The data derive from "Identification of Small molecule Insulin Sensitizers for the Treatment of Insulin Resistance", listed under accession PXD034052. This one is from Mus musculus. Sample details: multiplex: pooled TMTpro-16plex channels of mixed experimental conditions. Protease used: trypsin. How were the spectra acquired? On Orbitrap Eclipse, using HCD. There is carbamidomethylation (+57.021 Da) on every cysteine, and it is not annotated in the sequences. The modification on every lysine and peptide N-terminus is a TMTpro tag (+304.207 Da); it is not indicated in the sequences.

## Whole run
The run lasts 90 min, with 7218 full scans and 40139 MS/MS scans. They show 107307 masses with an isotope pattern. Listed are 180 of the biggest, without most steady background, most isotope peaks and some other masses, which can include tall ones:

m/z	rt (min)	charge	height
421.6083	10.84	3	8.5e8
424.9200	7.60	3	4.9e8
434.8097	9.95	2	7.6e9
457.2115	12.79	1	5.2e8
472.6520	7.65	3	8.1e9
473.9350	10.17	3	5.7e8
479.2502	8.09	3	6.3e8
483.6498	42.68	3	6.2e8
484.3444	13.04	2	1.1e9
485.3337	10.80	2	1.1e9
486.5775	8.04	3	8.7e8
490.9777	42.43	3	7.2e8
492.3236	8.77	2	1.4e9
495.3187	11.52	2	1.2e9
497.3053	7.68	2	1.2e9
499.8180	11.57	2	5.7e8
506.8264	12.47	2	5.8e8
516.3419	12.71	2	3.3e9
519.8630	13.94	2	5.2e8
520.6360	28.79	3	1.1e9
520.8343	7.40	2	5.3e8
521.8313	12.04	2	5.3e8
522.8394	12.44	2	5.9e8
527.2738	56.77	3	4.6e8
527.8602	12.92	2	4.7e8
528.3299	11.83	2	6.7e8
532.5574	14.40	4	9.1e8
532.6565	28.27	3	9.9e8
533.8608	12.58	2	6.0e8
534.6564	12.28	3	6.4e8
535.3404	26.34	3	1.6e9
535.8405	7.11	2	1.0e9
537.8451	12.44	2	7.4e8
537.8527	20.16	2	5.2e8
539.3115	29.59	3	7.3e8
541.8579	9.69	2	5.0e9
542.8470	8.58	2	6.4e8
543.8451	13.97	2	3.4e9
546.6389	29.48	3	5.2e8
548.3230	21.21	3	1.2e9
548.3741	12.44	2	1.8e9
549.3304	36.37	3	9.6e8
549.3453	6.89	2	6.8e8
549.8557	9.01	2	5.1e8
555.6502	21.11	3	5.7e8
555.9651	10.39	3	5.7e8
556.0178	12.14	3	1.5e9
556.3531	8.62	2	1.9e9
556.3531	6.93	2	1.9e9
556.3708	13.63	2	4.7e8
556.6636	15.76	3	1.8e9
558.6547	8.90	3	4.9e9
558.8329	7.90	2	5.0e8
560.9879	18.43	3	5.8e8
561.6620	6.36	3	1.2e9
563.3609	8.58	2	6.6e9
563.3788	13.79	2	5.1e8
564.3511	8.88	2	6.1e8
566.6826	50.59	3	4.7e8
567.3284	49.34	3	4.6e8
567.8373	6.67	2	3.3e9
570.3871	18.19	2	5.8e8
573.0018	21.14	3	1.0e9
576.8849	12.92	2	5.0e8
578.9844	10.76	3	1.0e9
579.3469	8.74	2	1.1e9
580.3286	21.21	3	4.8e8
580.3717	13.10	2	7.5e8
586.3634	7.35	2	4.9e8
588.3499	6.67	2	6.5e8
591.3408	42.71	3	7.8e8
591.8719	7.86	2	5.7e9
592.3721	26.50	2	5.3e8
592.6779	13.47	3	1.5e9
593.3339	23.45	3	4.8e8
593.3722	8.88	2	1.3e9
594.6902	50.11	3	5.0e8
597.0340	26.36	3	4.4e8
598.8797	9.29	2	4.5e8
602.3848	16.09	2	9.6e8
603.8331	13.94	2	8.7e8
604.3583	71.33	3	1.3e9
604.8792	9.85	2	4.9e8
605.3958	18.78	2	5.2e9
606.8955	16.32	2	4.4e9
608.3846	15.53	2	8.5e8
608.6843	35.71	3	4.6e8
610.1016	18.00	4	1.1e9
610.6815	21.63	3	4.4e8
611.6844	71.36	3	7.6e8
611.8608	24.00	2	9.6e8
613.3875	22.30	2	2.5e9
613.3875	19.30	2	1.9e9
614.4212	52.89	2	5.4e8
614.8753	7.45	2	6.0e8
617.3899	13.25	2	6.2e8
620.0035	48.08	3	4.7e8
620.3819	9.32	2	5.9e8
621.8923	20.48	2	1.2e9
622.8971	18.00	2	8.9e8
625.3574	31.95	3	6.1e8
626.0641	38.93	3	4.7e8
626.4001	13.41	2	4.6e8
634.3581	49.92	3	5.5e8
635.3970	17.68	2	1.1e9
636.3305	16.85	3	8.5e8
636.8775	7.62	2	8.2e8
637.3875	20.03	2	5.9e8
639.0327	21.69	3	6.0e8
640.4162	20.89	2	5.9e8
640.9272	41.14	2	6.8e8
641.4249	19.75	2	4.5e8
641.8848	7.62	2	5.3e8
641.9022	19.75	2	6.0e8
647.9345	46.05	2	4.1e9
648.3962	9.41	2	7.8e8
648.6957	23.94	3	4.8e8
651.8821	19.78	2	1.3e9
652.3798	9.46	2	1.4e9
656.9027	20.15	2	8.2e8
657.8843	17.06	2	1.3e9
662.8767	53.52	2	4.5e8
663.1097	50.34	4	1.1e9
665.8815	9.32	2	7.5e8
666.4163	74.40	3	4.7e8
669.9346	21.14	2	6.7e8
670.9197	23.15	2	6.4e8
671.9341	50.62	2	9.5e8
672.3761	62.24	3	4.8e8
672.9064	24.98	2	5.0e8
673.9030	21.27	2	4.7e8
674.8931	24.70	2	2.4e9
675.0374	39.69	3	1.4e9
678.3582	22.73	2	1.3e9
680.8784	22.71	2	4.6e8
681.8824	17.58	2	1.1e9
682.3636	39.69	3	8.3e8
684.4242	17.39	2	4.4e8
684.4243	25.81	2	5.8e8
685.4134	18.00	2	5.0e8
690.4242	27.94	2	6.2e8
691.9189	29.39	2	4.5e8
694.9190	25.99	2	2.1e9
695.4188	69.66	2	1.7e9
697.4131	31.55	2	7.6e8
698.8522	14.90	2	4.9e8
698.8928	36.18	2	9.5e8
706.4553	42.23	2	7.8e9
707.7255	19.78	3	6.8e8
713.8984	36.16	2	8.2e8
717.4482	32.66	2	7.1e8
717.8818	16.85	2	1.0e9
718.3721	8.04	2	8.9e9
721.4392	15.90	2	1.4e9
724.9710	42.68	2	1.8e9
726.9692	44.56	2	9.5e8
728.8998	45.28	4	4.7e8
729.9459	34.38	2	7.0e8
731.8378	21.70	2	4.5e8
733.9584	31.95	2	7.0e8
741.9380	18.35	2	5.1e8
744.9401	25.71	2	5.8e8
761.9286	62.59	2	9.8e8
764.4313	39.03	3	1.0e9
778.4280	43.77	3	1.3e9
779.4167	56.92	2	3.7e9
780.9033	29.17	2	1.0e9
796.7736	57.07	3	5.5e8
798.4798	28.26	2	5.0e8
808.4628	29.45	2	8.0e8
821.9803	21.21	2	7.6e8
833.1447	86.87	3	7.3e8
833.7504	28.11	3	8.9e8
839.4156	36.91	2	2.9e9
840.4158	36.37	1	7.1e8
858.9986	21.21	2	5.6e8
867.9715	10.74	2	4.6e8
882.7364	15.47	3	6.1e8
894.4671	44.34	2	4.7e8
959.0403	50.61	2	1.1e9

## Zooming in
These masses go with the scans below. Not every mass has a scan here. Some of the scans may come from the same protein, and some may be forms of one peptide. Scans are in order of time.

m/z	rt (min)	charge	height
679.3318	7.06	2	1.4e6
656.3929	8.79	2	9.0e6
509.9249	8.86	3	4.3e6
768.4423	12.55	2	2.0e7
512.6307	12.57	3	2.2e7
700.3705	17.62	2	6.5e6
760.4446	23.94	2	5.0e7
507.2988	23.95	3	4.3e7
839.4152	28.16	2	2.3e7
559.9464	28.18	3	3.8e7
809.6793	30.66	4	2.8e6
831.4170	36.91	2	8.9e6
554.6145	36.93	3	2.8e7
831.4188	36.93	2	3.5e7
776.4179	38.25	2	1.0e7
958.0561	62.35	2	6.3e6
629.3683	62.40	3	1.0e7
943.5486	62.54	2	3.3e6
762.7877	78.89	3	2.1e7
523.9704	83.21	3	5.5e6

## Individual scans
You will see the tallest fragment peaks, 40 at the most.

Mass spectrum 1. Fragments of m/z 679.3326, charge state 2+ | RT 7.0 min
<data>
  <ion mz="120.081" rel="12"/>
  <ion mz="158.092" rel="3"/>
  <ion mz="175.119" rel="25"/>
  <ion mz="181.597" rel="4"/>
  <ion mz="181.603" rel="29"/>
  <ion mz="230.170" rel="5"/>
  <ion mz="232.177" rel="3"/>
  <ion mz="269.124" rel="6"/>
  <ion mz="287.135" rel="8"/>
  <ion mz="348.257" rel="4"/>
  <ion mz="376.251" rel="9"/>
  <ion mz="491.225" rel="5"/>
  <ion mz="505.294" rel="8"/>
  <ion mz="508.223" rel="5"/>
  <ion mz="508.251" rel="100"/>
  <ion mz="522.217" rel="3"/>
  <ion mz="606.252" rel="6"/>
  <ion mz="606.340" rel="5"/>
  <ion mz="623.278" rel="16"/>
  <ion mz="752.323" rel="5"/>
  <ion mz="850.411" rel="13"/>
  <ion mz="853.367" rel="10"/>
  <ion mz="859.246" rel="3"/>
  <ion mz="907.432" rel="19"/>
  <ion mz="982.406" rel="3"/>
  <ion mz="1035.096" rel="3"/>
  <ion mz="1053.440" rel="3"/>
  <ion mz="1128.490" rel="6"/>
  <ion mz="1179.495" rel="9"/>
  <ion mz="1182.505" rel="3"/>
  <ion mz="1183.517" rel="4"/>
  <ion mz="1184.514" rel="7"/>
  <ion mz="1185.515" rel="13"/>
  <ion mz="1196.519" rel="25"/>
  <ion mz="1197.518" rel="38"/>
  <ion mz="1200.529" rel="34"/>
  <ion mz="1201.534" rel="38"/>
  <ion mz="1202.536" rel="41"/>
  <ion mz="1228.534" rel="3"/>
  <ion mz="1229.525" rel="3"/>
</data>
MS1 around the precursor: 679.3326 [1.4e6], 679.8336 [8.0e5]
Rank 1: AETEDGFER - 0.99
Protein: Polyprenol dehydrogenase (Dhrsx, Q8VBZ0)
Fragment matches: 508.251 is y4 | 175.119 is y1 | 907.432 is b6 | 623.278 is y5 | 850.411 is b5 | 120.081 is Imm-F | 853.367 is y7 | 376.251 is b1 | 287.135 is y2-NH3 | 505.294 is b2 | 606.252 is y5-NH3 | 491.225 is y4-NH3 | 752.323 is y6 | 606.340 is b3 | 348.257 is a1 | 982.406 is y8 | 158.092 is y1-NH3

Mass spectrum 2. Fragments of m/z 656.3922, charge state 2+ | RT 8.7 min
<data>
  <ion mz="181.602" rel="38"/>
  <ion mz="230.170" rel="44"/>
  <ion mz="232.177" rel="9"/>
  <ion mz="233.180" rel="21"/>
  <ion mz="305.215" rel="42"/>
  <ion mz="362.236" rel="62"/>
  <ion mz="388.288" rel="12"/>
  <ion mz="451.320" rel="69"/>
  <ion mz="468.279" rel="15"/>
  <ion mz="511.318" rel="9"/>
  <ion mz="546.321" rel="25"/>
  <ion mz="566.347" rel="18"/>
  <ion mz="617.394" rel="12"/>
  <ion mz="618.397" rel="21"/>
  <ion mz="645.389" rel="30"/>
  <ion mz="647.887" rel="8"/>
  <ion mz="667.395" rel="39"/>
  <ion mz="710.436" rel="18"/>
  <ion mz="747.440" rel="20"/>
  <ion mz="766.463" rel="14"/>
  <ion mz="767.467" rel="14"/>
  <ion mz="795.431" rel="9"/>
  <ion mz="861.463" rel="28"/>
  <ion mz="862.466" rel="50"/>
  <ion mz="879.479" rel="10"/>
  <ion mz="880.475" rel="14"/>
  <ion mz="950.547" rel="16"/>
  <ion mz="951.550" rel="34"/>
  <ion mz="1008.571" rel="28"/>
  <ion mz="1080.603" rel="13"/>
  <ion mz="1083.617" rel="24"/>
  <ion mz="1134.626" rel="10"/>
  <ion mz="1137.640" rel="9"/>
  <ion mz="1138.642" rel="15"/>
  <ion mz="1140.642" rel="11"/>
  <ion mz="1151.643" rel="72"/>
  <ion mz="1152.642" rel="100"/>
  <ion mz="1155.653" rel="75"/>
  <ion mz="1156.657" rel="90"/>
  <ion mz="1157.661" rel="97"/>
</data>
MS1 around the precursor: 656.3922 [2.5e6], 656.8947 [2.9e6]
Rank 1: GPSVTDK - 0.98
Protein: Peptidyl-prolyl cis-trans isomerase C (Ppic, P30412)
Fragment matches: 451.320 is y1 | 362.236 is b1 | 305.215 is tag ion | 667.395 is y3 | 645.389 is b4 | 861.463 is b6 | 546.321 is b3 | 566.347 is y2 | 950.547 is y6 | 766.463 is y4 | 617.394 is a4

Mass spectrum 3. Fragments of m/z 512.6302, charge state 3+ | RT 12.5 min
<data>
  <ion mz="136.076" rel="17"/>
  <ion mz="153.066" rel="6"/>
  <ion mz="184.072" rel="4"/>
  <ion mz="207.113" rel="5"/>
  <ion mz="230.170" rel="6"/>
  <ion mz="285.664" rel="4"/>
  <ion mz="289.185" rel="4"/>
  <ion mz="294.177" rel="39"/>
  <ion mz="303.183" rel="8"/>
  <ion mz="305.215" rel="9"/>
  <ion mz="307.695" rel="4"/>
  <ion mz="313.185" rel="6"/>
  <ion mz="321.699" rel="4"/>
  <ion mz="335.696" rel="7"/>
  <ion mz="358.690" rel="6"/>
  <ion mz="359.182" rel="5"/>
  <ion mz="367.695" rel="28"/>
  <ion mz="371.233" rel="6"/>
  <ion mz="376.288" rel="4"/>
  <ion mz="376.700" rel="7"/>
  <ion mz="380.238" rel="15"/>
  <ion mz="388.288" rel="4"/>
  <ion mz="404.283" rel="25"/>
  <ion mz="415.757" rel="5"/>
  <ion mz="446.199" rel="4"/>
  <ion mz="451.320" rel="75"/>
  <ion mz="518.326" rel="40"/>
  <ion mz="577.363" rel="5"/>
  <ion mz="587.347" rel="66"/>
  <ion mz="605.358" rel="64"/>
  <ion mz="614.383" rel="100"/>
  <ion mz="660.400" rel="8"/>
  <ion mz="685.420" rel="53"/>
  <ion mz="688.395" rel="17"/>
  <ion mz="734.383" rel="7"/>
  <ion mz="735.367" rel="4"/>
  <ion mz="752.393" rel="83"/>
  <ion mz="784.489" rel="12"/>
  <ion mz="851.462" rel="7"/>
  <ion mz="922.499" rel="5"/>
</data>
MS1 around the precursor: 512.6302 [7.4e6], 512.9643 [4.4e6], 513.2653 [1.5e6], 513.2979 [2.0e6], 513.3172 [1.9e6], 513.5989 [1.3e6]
Rank 1: VNSM(ox)VAYK - 0.99
Protein: Mitotic spindle assembly checkpoint protein MAD2A (Mad2l1, Q9Z1B5)
Fragment matches: 614.383 is y2 | 752.393 is b4 | 451.320 is y1 | 587.347 is b3-H2O | 605.358 is b3 | 685.420 is y3 | 518.326 is b2 | 404.283 is b1 | 136.076 is Imm-Y | 688.395 is b4-CH4SO | 784.489 is y4 | 305.215 is tag ion | 851.462 is b5 | 734.383 is b4-H2O | 577.363 is a3 | 922.499 is b6 | 376.288 is a1 | 735.367 is b4-NH3 | 307.695 is y2^2

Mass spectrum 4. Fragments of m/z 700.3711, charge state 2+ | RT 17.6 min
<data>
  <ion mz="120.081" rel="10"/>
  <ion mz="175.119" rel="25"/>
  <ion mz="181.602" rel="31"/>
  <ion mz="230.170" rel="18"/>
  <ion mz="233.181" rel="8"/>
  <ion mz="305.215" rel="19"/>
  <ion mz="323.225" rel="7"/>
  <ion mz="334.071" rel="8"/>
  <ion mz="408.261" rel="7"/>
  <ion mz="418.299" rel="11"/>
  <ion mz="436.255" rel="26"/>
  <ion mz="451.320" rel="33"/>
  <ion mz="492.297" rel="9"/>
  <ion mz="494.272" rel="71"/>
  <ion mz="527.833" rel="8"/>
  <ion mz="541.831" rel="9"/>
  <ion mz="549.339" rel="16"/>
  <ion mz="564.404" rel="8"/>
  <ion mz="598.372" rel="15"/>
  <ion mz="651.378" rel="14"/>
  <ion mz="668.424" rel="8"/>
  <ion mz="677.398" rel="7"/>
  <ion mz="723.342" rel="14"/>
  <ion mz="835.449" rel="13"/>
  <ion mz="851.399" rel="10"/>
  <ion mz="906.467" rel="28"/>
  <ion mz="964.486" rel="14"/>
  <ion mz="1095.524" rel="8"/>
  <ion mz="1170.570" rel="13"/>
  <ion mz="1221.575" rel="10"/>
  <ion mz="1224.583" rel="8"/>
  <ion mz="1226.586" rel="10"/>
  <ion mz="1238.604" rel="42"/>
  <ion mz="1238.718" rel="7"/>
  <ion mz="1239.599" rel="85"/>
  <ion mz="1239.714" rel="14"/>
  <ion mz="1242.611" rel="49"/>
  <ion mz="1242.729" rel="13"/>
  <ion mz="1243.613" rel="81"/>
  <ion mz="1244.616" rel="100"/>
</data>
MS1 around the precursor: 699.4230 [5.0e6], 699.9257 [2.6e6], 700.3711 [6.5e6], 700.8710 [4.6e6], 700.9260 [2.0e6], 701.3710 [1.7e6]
Rank 1: MIQGGDFTAR - 0.99
Protein: Peptidyl-prolyl cis-trans isomerase C (Ppic, P30412)
Fragment matches: 494.272 is y4 | 906.467 is b6 | 436.255 is b1 | 175.119 is y1 | 305.215 is tag ion | 549.339 is b2 | 723.342 is y7 | 964.486 is y9 | 120.081 is Imm-F | 851.399 is y8 | 408.261 is a1 | 677.398 is b3

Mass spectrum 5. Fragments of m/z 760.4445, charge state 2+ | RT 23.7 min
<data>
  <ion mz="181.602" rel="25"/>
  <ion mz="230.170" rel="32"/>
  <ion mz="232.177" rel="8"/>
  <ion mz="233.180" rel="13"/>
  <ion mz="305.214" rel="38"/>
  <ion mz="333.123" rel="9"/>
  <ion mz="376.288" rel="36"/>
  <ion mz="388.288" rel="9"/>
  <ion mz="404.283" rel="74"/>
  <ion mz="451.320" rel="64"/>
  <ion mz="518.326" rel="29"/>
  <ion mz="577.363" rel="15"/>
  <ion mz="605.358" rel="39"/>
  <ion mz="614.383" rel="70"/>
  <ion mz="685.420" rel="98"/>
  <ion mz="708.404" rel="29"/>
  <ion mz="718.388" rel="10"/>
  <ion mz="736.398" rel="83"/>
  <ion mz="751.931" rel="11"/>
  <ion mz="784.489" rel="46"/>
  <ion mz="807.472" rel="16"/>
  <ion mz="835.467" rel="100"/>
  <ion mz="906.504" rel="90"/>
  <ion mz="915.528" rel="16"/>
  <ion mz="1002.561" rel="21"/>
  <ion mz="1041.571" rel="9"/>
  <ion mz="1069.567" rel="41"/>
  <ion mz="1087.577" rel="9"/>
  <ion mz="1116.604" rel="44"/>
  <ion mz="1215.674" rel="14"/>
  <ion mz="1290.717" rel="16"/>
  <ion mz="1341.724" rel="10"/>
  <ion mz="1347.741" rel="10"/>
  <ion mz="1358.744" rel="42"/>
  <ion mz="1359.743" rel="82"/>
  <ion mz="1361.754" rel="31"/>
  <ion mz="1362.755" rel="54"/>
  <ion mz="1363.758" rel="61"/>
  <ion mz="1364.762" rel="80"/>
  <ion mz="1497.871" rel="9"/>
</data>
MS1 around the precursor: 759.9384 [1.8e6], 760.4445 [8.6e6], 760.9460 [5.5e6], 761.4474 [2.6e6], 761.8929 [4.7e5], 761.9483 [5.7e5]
Compared with scan 3, the neutral mass is about 15.99 Da lighter. The peaks in common include that scan's b1, b2, b3, y1, y2, y3 and y4. Moved by the same mass: that scan's b4 to 736.398, b5 to 835.467, b6 to 906.504.
Rank 1: VNSMVAYK - 0.99
Protein: Mitotic spindle assembly checkpoint protein MAD2A (Mad2l1, Q9Z1B5)
Fragment matches: 835.467 is b5 | 685.420 is y3 | 906.504 is b6 | 736.398 is b4 | 404.283 is b1 | 614.383 is y2 | 451.320 is y1 | 784.489 is y4 | 1116.604 is y7 | 1069.567 is b7 | 605.358 is b3 | 305.214 is tag ion | 376.288 is a1 | 708.404 is a4 | 518.326 is b2 | 1002.561 is y6 | 915.528 is y5 | 807.472 is a5 | 577.363 is a3 | 751.931 is precursor-NH3^2 | 718.388 is b4-H2O | 1041.571 is a7 | 333.123 is internal-NSM

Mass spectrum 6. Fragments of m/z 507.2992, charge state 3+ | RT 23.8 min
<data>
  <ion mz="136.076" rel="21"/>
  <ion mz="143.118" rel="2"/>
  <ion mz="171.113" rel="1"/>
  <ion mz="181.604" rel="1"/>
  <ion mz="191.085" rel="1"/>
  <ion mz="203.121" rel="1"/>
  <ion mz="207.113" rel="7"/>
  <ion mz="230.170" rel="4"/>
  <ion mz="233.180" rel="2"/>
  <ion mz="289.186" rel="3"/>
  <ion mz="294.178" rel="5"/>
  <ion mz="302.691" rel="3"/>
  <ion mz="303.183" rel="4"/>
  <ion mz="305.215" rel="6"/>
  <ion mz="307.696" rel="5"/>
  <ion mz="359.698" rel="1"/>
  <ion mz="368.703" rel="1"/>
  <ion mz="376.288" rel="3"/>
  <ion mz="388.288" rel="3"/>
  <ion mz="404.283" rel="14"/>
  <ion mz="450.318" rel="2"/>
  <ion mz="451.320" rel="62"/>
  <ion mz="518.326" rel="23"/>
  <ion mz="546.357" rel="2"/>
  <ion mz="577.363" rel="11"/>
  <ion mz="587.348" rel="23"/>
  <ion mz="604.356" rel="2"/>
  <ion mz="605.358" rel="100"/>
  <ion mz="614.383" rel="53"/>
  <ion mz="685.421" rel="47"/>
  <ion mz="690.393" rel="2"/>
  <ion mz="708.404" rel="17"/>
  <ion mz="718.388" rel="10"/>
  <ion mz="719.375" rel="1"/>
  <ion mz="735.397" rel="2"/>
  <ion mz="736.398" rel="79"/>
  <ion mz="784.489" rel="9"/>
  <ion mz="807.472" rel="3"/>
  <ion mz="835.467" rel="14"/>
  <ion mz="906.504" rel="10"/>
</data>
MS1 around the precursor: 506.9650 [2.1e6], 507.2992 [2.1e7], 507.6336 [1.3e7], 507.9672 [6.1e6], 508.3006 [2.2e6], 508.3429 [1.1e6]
Same neutral mass as scan 5, in a different charge state and at about the same time. Recurring here: scan 5's b3, b4, b5, b6, y1, y2, y3 and y4.
Rank 1: VNSMVAYK - 0.99
Protein: Mitotic spindle assembly checkpoint protein MAD2A (Mad2l1, Q9Z1B5)
Fragment matches: 605.358 is b3 | 736.398 is b4 | 451.320 is y1 | 614.383 is y2 | 685.421 is y3 | 587.348 is b3-H2O | 518.326 is b2 | 136.076 is Imm-Y | 708.404 is a4 | 404.283 is b1 | 835.467 is b5 | 577.363 is a3 | 906.504 is b6 | 718.388 is b4-H2O | 784.489 is y4 | 305.215 is tag ion | 307.696 is y2^2 | 376.288 is a1 | 807.472 is a5 | 143.118 is internal-VA-CO | 171.113 is internal-VA | 719.375 is b4-NH3

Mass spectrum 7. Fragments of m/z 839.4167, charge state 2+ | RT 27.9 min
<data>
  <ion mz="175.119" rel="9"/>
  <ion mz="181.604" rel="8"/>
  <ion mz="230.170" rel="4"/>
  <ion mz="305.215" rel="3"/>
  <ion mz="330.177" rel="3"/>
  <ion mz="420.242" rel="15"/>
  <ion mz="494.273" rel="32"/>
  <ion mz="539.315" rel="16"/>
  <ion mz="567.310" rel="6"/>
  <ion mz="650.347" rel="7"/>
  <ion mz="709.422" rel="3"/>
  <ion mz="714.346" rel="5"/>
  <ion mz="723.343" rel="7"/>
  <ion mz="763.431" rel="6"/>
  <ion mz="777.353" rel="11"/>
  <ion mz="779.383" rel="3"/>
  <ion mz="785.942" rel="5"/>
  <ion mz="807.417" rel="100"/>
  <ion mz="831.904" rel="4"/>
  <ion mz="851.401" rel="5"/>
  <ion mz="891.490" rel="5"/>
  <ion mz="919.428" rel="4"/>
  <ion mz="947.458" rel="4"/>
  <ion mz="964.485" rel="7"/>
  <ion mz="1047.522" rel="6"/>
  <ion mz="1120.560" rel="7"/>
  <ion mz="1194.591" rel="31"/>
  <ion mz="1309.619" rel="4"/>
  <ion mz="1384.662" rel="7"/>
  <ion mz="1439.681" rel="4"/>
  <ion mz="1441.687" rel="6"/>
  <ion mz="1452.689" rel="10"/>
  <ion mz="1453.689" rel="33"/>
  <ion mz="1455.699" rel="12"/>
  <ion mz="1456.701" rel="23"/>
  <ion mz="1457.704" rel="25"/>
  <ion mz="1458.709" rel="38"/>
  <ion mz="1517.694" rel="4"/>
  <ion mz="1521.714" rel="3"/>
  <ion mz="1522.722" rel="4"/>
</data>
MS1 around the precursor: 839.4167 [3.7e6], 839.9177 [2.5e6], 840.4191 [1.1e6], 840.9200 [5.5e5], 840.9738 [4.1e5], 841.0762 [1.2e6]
Against scan 4, the neutral mass is about 278.09 Da heavier. Recurring here: that scan's y1, y4, y7, y8 and y9. Shifted by that mass: scan 4's b1 to 714.346 (b3 here).
Rank 1: DFM(ox)IQGGDFTAR - 0.99
Protein: Peptidyl-prolyl cis-trans isomerase C (Ppic, P30412)
Fragment matches: 807.417 is precursor-CH4SO^2 | 494.273 is y4 | 1194.591 is y11-CH4SO | 539.315 is a2 | 420.242 is b1 | 175.119 is y1 | 650.347 is b3-CH4SO | 964.485 is y9 | 1120.560 is b8-CH4SO | 723.343 is y7 | 1047.522 is y10-CH4SO | 763.431 is b4-CH4SO | 567.310 is b2 | 714.346 is b3 | 891.490 is b5-CH4SO | 851.401 is y8 | 947.458 is y9-NH3 | 330.177 is y3-NH3 | 305.215 is tag ion

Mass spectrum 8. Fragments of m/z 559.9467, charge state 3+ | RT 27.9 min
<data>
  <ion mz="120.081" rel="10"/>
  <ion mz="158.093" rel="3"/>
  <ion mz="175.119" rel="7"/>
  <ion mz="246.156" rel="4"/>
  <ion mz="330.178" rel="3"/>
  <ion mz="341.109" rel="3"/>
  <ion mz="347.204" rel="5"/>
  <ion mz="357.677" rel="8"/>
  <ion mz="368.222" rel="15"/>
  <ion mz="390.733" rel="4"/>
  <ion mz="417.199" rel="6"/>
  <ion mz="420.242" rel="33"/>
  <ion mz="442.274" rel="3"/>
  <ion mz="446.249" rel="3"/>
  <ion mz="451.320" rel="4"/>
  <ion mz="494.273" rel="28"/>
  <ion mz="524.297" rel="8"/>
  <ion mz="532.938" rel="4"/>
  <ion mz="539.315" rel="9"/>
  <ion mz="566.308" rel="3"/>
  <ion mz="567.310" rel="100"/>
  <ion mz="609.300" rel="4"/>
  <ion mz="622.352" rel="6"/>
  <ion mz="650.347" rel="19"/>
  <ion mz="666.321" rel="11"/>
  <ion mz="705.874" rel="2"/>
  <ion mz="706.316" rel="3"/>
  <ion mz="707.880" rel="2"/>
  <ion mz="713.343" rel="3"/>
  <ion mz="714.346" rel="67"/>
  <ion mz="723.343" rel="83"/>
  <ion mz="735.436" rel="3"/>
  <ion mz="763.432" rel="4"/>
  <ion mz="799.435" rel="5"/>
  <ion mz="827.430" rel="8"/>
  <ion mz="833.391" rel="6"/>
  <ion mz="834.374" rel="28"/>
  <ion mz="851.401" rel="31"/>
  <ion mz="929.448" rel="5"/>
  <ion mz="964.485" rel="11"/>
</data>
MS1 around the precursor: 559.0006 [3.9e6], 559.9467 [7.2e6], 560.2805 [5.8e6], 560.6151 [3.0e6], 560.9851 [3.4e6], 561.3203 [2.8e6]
Same neutral mass as scan 7, in a different charge state and at about the same time. Shared peaks include that scan's b1, b2, b3, y1, y4, y7, y8 and y9.
Rank 1: DFM(ox)IQGGDFTAR - 0.99
Protein: Peptidyl-prolyl cis-trans isomerase C (Ppic, P30412)
Fragment matches: 567.310 is b2 | 723.343 is y7 | 714.346 is b3 | 420.242 is b1 | 851.401 is y8 | 494.273 is y4 | 834.374 is y8-NH3 | 650.347 is b3-CH4SO | 666.321 is y6 | 964.485 is y9 | 120.081 is Imm-F | 539.315 is a2 | 827.430 is b4 | 175.119 is y1 | 833.391 is y8-H2O | 417.199 is y8-H2O^2 | 347.204 is y3 | 799.435 is a4 | 246.156 is y2 | 609.300 is y5 | 763.432 is b4-CH4SO | 706.316 is y7-NH3 | 330.178 is y3-NH3 | 158.093 is y1-NH3

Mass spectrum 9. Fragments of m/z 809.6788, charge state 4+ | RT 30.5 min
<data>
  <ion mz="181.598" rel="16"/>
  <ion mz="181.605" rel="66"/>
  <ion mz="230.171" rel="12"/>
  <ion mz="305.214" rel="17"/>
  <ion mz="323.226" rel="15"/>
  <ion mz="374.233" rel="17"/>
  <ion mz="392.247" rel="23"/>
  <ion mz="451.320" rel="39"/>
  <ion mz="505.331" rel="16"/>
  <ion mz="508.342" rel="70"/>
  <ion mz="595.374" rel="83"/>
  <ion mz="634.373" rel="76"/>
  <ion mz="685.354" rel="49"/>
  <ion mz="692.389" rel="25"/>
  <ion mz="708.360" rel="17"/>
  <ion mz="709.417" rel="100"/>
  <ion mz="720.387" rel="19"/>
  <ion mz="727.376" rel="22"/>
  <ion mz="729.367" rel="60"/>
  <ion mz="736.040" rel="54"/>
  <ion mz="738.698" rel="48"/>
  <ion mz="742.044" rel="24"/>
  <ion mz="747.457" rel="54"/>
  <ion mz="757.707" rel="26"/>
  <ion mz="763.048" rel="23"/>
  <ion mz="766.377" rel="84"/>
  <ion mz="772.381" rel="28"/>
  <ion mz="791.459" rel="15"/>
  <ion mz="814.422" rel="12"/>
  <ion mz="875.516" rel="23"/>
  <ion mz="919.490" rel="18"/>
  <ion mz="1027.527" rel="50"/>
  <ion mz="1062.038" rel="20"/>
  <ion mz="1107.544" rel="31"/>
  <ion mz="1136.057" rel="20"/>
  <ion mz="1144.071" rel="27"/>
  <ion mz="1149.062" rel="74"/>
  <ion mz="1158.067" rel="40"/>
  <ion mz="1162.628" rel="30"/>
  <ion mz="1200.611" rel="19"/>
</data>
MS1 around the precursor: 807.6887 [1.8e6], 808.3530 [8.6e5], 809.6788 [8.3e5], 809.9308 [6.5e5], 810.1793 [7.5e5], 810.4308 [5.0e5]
Rank 1: SIELQATDGHDRPLTDCTIVNSGK - 0.99
Protein: Peptidyl-prolyl cis-trans isomerase C (Ppic, P30412)
Fragment matches: 709.417 is y4 | 595.374 is y3 | 634.373 is b3 | 1149.062 is b18-H2O^2 | 508.342 is y2 | 747.457 is b4 | 1027.527 is b16^2 | 685.354 is b16^3 | 738.698 is b17^3 | 1158.067 is b18^2 | 451.320 is y1 | 1107.544 is b17^2 | 1162.628 is b8 | 772.381 is b18^3 | 692.389 is y4-NH3 | 875.516 is b5 | 392.247 is b1 | 919.490 is b14^2 | 305.214 is tag ion | 505.331 is b2 | 791.459 is y5-NH3 | 814.422 is b12^2

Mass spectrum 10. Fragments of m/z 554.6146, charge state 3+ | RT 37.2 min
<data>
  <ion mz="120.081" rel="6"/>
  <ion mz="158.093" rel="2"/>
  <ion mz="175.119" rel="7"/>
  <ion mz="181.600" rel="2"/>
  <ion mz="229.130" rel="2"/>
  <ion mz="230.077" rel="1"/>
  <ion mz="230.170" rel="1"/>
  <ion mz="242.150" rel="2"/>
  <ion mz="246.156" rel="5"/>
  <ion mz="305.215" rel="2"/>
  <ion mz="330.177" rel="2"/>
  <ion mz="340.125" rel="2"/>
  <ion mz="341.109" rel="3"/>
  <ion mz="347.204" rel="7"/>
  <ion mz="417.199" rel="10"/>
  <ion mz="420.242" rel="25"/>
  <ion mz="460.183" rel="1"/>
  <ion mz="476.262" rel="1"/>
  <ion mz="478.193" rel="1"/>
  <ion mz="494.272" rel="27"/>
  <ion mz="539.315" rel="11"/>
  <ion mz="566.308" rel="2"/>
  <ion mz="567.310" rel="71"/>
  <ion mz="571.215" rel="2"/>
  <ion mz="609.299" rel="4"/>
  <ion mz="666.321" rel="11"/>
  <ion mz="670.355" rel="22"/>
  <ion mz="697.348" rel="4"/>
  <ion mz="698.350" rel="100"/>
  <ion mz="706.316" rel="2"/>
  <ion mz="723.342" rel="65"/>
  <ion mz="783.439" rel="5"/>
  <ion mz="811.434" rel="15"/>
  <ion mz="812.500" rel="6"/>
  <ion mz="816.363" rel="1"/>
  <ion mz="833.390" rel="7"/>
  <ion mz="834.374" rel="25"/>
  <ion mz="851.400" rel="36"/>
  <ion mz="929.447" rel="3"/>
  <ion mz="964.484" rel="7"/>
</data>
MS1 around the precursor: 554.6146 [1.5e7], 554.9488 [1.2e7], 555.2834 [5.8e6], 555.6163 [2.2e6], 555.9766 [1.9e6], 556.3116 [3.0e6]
Compared with scan 8, this peptide measures about 16.00 Da lighter. Shared peaks include scan 8's y2, y3, y4, y5, y6, y7, y8 and y9. Shifted by that mass: that scan's b3 to 698.350, b4 to 811.434.
Rank 1: DFMIQGGDFTAR - 0.99
Protein: Peptidyl-prolyl cis-trans isomerase C (Ppic, P30412)
Fragment matches: 698.350 is b3 | 567.310 is b2 | 723.342 is y7 | 851.400 is y8 | 494.272 is y4 | 834.374 is y8-NH3 | 420.242 is b1 | 670.355 is a3 | 811.434 is b4 | 539.315 is a2 | 666.321 is y6 | 417.199 is y8-H2O^2 | 833.390 is y8-H2O | 964.484 is y9 | 175.119 is y1 | 347.204 is y3 | 120.081 is Imm-F | 783.439 is a4 | 246.156 is y2 | 609.299 is y5 | 330.177 is y3-NH3 | 706.316 is y7-NH3 | 229.130 is y2-NH3 | 158.093 is y1-NH3 | 242.150 is internal-IQ | 305.215 is tag ion | 230.077 is internal-GGD | 476.262 is y4-H2O

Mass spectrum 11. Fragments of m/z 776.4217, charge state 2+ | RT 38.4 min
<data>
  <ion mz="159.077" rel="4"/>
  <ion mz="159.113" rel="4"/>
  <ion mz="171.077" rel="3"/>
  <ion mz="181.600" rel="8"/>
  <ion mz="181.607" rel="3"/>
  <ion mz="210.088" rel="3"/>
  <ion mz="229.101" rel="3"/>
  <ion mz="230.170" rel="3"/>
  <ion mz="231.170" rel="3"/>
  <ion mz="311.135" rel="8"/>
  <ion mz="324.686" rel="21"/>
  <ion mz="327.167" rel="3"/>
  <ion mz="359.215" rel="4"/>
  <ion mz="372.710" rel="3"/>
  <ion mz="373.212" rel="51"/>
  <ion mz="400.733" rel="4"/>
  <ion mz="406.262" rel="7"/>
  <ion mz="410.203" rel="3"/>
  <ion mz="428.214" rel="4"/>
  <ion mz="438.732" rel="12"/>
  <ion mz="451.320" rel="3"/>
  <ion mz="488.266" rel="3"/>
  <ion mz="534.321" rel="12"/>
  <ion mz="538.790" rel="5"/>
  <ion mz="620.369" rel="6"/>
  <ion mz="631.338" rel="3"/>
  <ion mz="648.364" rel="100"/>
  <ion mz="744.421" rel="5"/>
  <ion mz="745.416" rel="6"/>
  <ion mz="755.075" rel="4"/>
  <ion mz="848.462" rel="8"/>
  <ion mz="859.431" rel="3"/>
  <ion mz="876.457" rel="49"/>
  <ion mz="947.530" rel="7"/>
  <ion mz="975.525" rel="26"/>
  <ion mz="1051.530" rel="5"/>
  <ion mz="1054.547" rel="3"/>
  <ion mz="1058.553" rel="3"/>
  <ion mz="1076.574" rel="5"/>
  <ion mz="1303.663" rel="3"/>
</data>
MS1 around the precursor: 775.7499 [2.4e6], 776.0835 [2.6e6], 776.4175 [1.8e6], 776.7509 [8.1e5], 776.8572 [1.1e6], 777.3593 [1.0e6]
Rank 1: TQNPMVTGTSVL - 0.99
Protein: Proteasome subunit beta type-4 (Psmb4, P99026)
Fragment matches: 648.364 is b3 | 876.457 is b5 | 975.525 is b6 | 534.321 is b2 | 848.462 is a5 | 406.262 is b1 | 947.530 is a6 | 620.369 is a3 | 745.416 is b4 | 1076.574 is b7 | 159.077 is internal-TG | 1058.553 is b7-H2O | 229.101 is internal-PM | 859.431 is b5-NH3 | 1303.663 is b10-H2O | 231.170 is y2 | 631.338 is b3-NH3

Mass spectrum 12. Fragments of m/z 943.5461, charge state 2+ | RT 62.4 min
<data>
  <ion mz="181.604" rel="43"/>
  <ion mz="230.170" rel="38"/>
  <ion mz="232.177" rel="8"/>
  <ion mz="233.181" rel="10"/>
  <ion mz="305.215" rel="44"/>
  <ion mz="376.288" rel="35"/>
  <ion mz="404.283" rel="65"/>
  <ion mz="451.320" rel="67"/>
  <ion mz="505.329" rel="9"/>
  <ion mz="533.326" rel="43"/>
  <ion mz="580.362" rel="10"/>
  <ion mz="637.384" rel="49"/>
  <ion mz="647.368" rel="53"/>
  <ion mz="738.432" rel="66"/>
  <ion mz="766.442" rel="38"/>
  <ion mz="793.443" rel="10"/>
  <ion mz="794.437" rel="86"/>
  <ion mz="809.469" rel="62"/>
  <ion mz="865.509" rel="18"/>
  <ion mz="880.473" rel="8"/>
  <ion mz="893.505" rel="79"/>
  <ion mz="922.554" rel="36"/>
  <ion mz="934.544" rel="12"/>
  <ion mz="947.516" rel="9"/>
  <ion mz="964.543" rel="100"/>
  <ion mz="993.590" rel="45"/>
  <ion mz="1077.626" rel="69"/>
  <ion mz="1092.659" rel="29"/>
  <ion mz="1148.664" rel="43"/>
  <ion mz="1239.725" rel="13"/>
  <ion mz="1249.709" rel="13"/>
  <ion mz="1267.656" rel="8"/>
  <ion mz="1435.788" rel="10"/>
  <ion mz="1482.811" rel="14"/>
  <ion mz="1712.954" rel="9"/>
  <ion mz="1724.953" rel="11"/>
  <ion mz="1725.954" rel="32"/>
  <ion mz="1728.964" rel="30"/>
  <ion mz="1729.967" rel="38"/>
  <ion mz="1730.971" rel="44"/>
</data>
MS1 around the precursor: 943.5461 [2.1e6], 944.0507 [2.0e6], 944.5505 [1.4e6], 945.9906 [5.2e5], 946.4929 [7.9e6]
Rank 1: VENFVALATGEK - 0.99
Protein: Peptidyl-prolyl cis-trans isomerase C (Ppic, P30412)
Fragment matches: 964.543 is b6 | 794.437 is b4 | 893.505 is b5 | 1077.626 is b7 | 451.320 is y1 | 738.432 is y4 | 404.283 is b1 | 809.469 is y5 | 647.368 is b3 | 637.384 is y3 | 993.590 is y7 | 305.215 is tag ion | 533.326 is b2 | 1148.664 is b8 | 766.442 is a4 | 922.554 is y6 | 376.288 is a1 | 1092.659 is y8 | 865.509 is a5 | 1482.811 is y11 | 1239.725 is y9 | 1249.709 is b9 | 934.544 is precursor-H2O^2 | 580.362 is y2 | 1435.788 is b11 | 947.516 is b6-NH3 | 505.329 is a2

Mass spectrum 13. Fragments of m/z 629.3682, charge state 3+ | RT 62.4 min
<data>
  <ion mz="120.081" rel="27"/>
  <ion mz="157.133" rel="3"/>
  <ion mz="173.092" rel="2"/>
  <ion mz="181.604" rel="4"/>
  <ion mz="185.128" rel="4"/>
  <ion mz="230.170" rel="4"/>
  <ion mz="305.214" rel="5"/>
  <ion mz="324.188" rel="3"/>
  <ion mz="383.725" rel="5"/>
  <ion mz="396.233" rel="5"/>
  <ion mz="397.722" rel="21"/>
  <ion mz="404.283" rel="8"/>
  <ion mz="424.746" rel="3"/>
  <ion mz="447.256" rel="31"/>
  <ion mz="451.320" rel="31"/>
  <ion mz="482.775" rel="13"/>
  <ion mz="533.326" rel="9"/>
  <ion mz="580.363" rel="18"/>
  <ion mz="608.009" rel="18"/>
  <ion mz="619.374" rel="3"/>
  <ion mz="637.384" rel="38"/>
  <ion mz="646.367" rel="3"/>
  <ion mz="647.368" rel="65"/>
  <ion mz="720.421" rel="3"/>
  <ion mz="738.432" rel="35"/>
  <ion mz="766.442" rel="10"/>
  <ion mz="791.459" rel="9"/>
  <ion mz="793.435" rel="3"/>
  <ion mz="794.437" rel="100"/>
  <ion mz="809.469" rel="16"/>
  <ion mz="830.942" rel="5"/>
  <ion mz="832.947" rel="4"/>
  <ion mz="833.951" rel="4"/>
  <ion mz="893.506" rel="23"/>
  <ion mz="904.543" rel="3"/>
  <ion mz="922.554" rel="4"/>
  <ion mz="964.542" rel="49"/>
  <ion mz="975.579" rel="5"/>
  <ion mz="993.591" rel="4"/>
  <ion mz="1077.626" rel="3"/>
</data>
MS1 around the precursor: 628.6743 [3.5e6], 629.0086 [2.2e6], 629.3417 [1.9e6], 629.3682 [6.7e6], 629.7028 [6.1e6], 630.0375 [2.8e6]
The same neutral mass as scan 12, in a different charge state and at about the same time. Shared peaks include that scan's b7, y1, y2, y3, y4, y5, y6 and y7.
Rank 1: VENFVALATGEK - 0.99
Protein: Peptidyl-prolyl cis-trans isomerase C (Ppic, P30412)
Fragment matches: 794.437 is b4 | 647.368 is b3 | 964.542 is b6 | 637.384 is y3 | 738.432 is y4 | 451.320 is y1 | 120.081 is Imm-F | 893.506 is b5 | 580.363 is y2 | 809.469 is y5 | 766.442 is a4 | 791.459 is y5-H2O | 533.326 is b2 | 404.283 is b1 | 305.214 is tag ion | 396.233 is y5-H2O^2 | 975.579 is y7-H2O | 993.591 is y7 | 922.554 is y6 | 185.128 is internal-AL | 1077.626 is b7 | 904.543 is y6-H2O | 619.374 is a3 | 157.133 is internal-AL-CO | 720.421 is y4-H2O | 173.092 is internal-AT

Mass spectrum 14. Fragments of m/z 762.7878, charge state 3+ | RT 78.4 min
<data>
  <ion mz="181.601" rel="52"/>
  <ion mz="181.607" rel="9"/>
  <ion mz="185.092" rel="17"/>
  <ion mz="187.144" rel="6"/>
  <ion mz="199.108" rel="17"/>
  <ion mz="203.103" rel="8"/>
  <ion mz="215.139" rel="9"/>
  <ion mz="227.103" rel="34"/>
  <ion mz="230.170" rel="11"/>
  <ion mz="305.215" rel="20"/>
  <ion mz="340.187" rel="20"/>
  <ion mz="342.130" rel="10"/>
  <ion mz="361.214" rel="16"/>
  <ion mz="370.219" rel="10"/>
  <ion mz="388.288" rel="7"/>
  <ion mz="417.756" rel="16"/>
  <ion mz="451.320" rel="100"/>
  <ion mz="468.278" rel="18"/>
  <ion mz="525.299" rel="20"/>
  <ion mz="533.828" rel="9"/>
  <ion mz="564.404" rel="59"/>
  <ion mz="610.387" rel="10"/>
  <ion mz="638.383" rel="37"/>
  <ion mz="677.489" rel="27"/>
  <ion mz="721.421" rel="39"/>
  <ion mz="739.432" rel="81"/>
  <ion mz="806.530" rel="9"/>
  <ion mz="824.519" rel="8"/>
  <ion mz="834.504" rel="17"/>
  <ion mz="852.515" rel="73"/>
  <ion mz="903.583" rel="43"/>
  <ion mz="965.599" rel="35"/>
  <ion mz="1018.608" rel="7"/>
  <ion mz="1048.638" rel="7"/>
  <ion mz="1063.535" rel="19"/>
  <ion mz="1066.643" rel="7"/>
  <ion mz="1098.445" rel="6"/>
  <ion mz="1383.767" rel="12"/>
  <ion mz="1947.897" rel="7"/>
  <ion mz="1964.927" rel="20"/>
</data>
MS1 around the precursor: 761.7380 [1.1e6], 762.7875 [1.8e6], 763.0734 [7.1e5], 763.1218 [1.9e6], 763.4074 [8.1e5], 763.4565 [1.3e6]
Rank 1: YGLTLLTTTDPELIK - 0.99
Protein: Mitotic spindle assembly checkpoint protein MAD2A (Mad2l1, Q9Z1B5)
Fragment matches: 451.320 is y1 | 739.432 is b4 | 852.515 is b5 | 564.404 is y2 | 903.583 is y5 | 721.421 is b4-H2O | 638.383 is b3 | 965.599 is b6 | 227.103 is internal-PE | 677.489 is y3 | 340.187 is internal-PEL | 305.215 is tag ion | 525.299 is b2 | 468.278 is b1 | 199.108 is internal-PE-CO | 185.092 is internal-TT-H2O | 834.504 is b5-H2O | 1383.767 is b10 | 342.130 is internal-DPE | 610.387 is a3 | 806.530 is y4 | 215.139 is internal-LT | 824.519 is a5 | 203.103 is internal-TT | 1048.638 is b7-H2O | 1066.643 is b7 | 1018.608 is y6 | 187.144 is internal-LT-CO

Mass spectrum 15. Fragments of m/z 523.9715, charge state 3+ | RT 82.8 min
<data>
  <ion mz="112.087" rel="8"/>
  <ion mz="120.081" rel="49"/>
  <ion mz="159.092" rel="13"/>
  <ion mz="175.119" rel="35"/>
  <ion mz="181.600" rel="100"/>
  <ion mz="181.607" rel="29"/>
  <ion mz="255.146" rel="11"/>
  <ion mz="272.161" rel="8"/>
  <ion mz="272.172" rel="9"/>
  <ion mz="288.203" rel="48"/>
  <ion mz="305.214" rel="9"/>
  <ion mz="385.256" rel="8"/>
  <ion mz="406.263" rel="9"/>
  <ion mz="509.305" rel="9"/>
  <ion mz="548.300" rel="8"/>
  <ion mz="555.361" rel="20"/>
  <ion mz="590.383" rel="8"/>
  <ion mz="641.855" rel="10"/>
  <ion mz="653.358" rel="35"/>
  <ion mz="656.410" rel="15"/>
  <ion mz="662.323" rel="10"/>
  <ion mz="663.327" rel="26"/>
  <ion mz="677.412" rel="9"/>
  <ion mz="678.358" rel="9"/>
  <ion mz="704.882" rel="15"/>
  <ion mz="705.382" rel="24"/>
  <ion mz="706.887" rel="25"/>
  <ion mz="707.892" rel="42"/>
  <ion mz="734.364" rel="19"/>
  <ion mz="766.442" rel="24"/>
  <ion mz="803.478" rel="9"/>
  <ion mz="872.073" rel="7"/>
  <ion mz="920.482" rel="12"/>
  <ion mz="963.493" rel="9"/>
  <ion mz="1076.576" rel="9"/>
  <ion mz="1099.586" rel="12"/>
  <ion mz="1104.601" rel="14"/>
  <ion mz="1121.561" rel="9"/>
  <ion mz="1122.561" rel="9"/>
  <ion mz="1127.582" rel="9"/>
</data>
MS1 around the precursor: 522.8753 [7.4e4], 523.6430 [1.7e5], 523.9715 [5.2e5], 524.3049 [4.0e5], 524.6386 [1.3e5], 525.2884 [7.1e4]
Rank 1: GFSGLFTGLIPR picked at isotope +1 - 0.90
Protein: Mitochondrial glutathione transporter SLC25A40 (Slc25a40, Q8BGP6)
Fragment matches: 120.081 is Imm-F | 175.119 is y1 | 653.358 is b4 | 766.442 is b5 | 555.361 is y5 | 656.410 is y6 | 255.146 is y2-NH3 | 509.305 is b2 | 305.214 is tag ion | 803.478 is y7 | 272.172 is y2 | 272.161 is internal-TGL | 385.256 is y3 | 112.087 is Imm-R-NH3

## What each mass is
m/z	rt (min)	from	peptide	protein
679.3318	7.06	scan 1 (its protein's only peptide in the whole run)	AETEDGFER	Dhrsx (rests on one peptide)
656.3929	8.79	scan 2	GPSVTDK	Ppic
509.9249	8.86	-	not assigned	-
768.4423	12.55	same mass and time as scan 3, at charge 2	VNSM(ox)VAYK	Mad2l1
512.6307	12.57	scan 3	VNSM(ox)VAYK	Mad2l1
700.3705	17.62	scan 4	MIQGGDFTAR	Ppic
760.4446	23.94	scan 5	VNSMVAYK	Mad2l1
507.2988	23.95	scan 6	VNSMVAYK	Mad2l1
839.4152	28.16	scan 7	DFM(ox)IQGGDFTAR	Ppic
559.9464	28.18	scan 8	DFM(ox)IQGGDFTAR	Ppic
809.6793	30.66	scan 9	SIELQATDGHDRPLTDCTIVNSGK	Ppic
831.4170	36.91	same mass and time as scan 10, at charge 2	DFMIQGGDFTAR	Ppic
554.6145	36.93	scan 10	DFMIQGGDFTAR	Ppic
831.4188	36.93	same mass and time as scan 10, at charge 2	DFMIQGGDFTAR	Ppic
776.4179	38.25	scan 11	TQNPMVTGTSVL	Psmb4
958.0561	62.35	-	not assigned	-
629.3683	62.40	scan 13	VENFVALATGEK	Ppic
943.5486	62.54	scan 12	VENFVALATGEK	Ppic
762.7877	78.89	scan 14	YGLTLLTTTDPELIK	Mad2l1
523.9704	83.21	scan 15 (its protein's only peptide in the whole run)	GFSGLFTGLIPR picked at isotope +1	Slc25a40 (rests on one peptide)

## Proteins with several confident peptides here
- Scans 2, 4, 7, 8, 9, 10, 12 and 13: 5 peptides of Peptidyl-prolyl cis-trans isomerase C (Ppic, P30412). These scans cover residues 33-39, 67-78, 93-104 and 175-198 of its 212 residues.
- Scans 3, 5, 6 and 14: 2 peptides of Mitotic spindle assembly checkpoint protein MAD2A (Mad2l1, Q9Z1B5). These scans cover residues 49-63 and 193-200 of its 205 residues.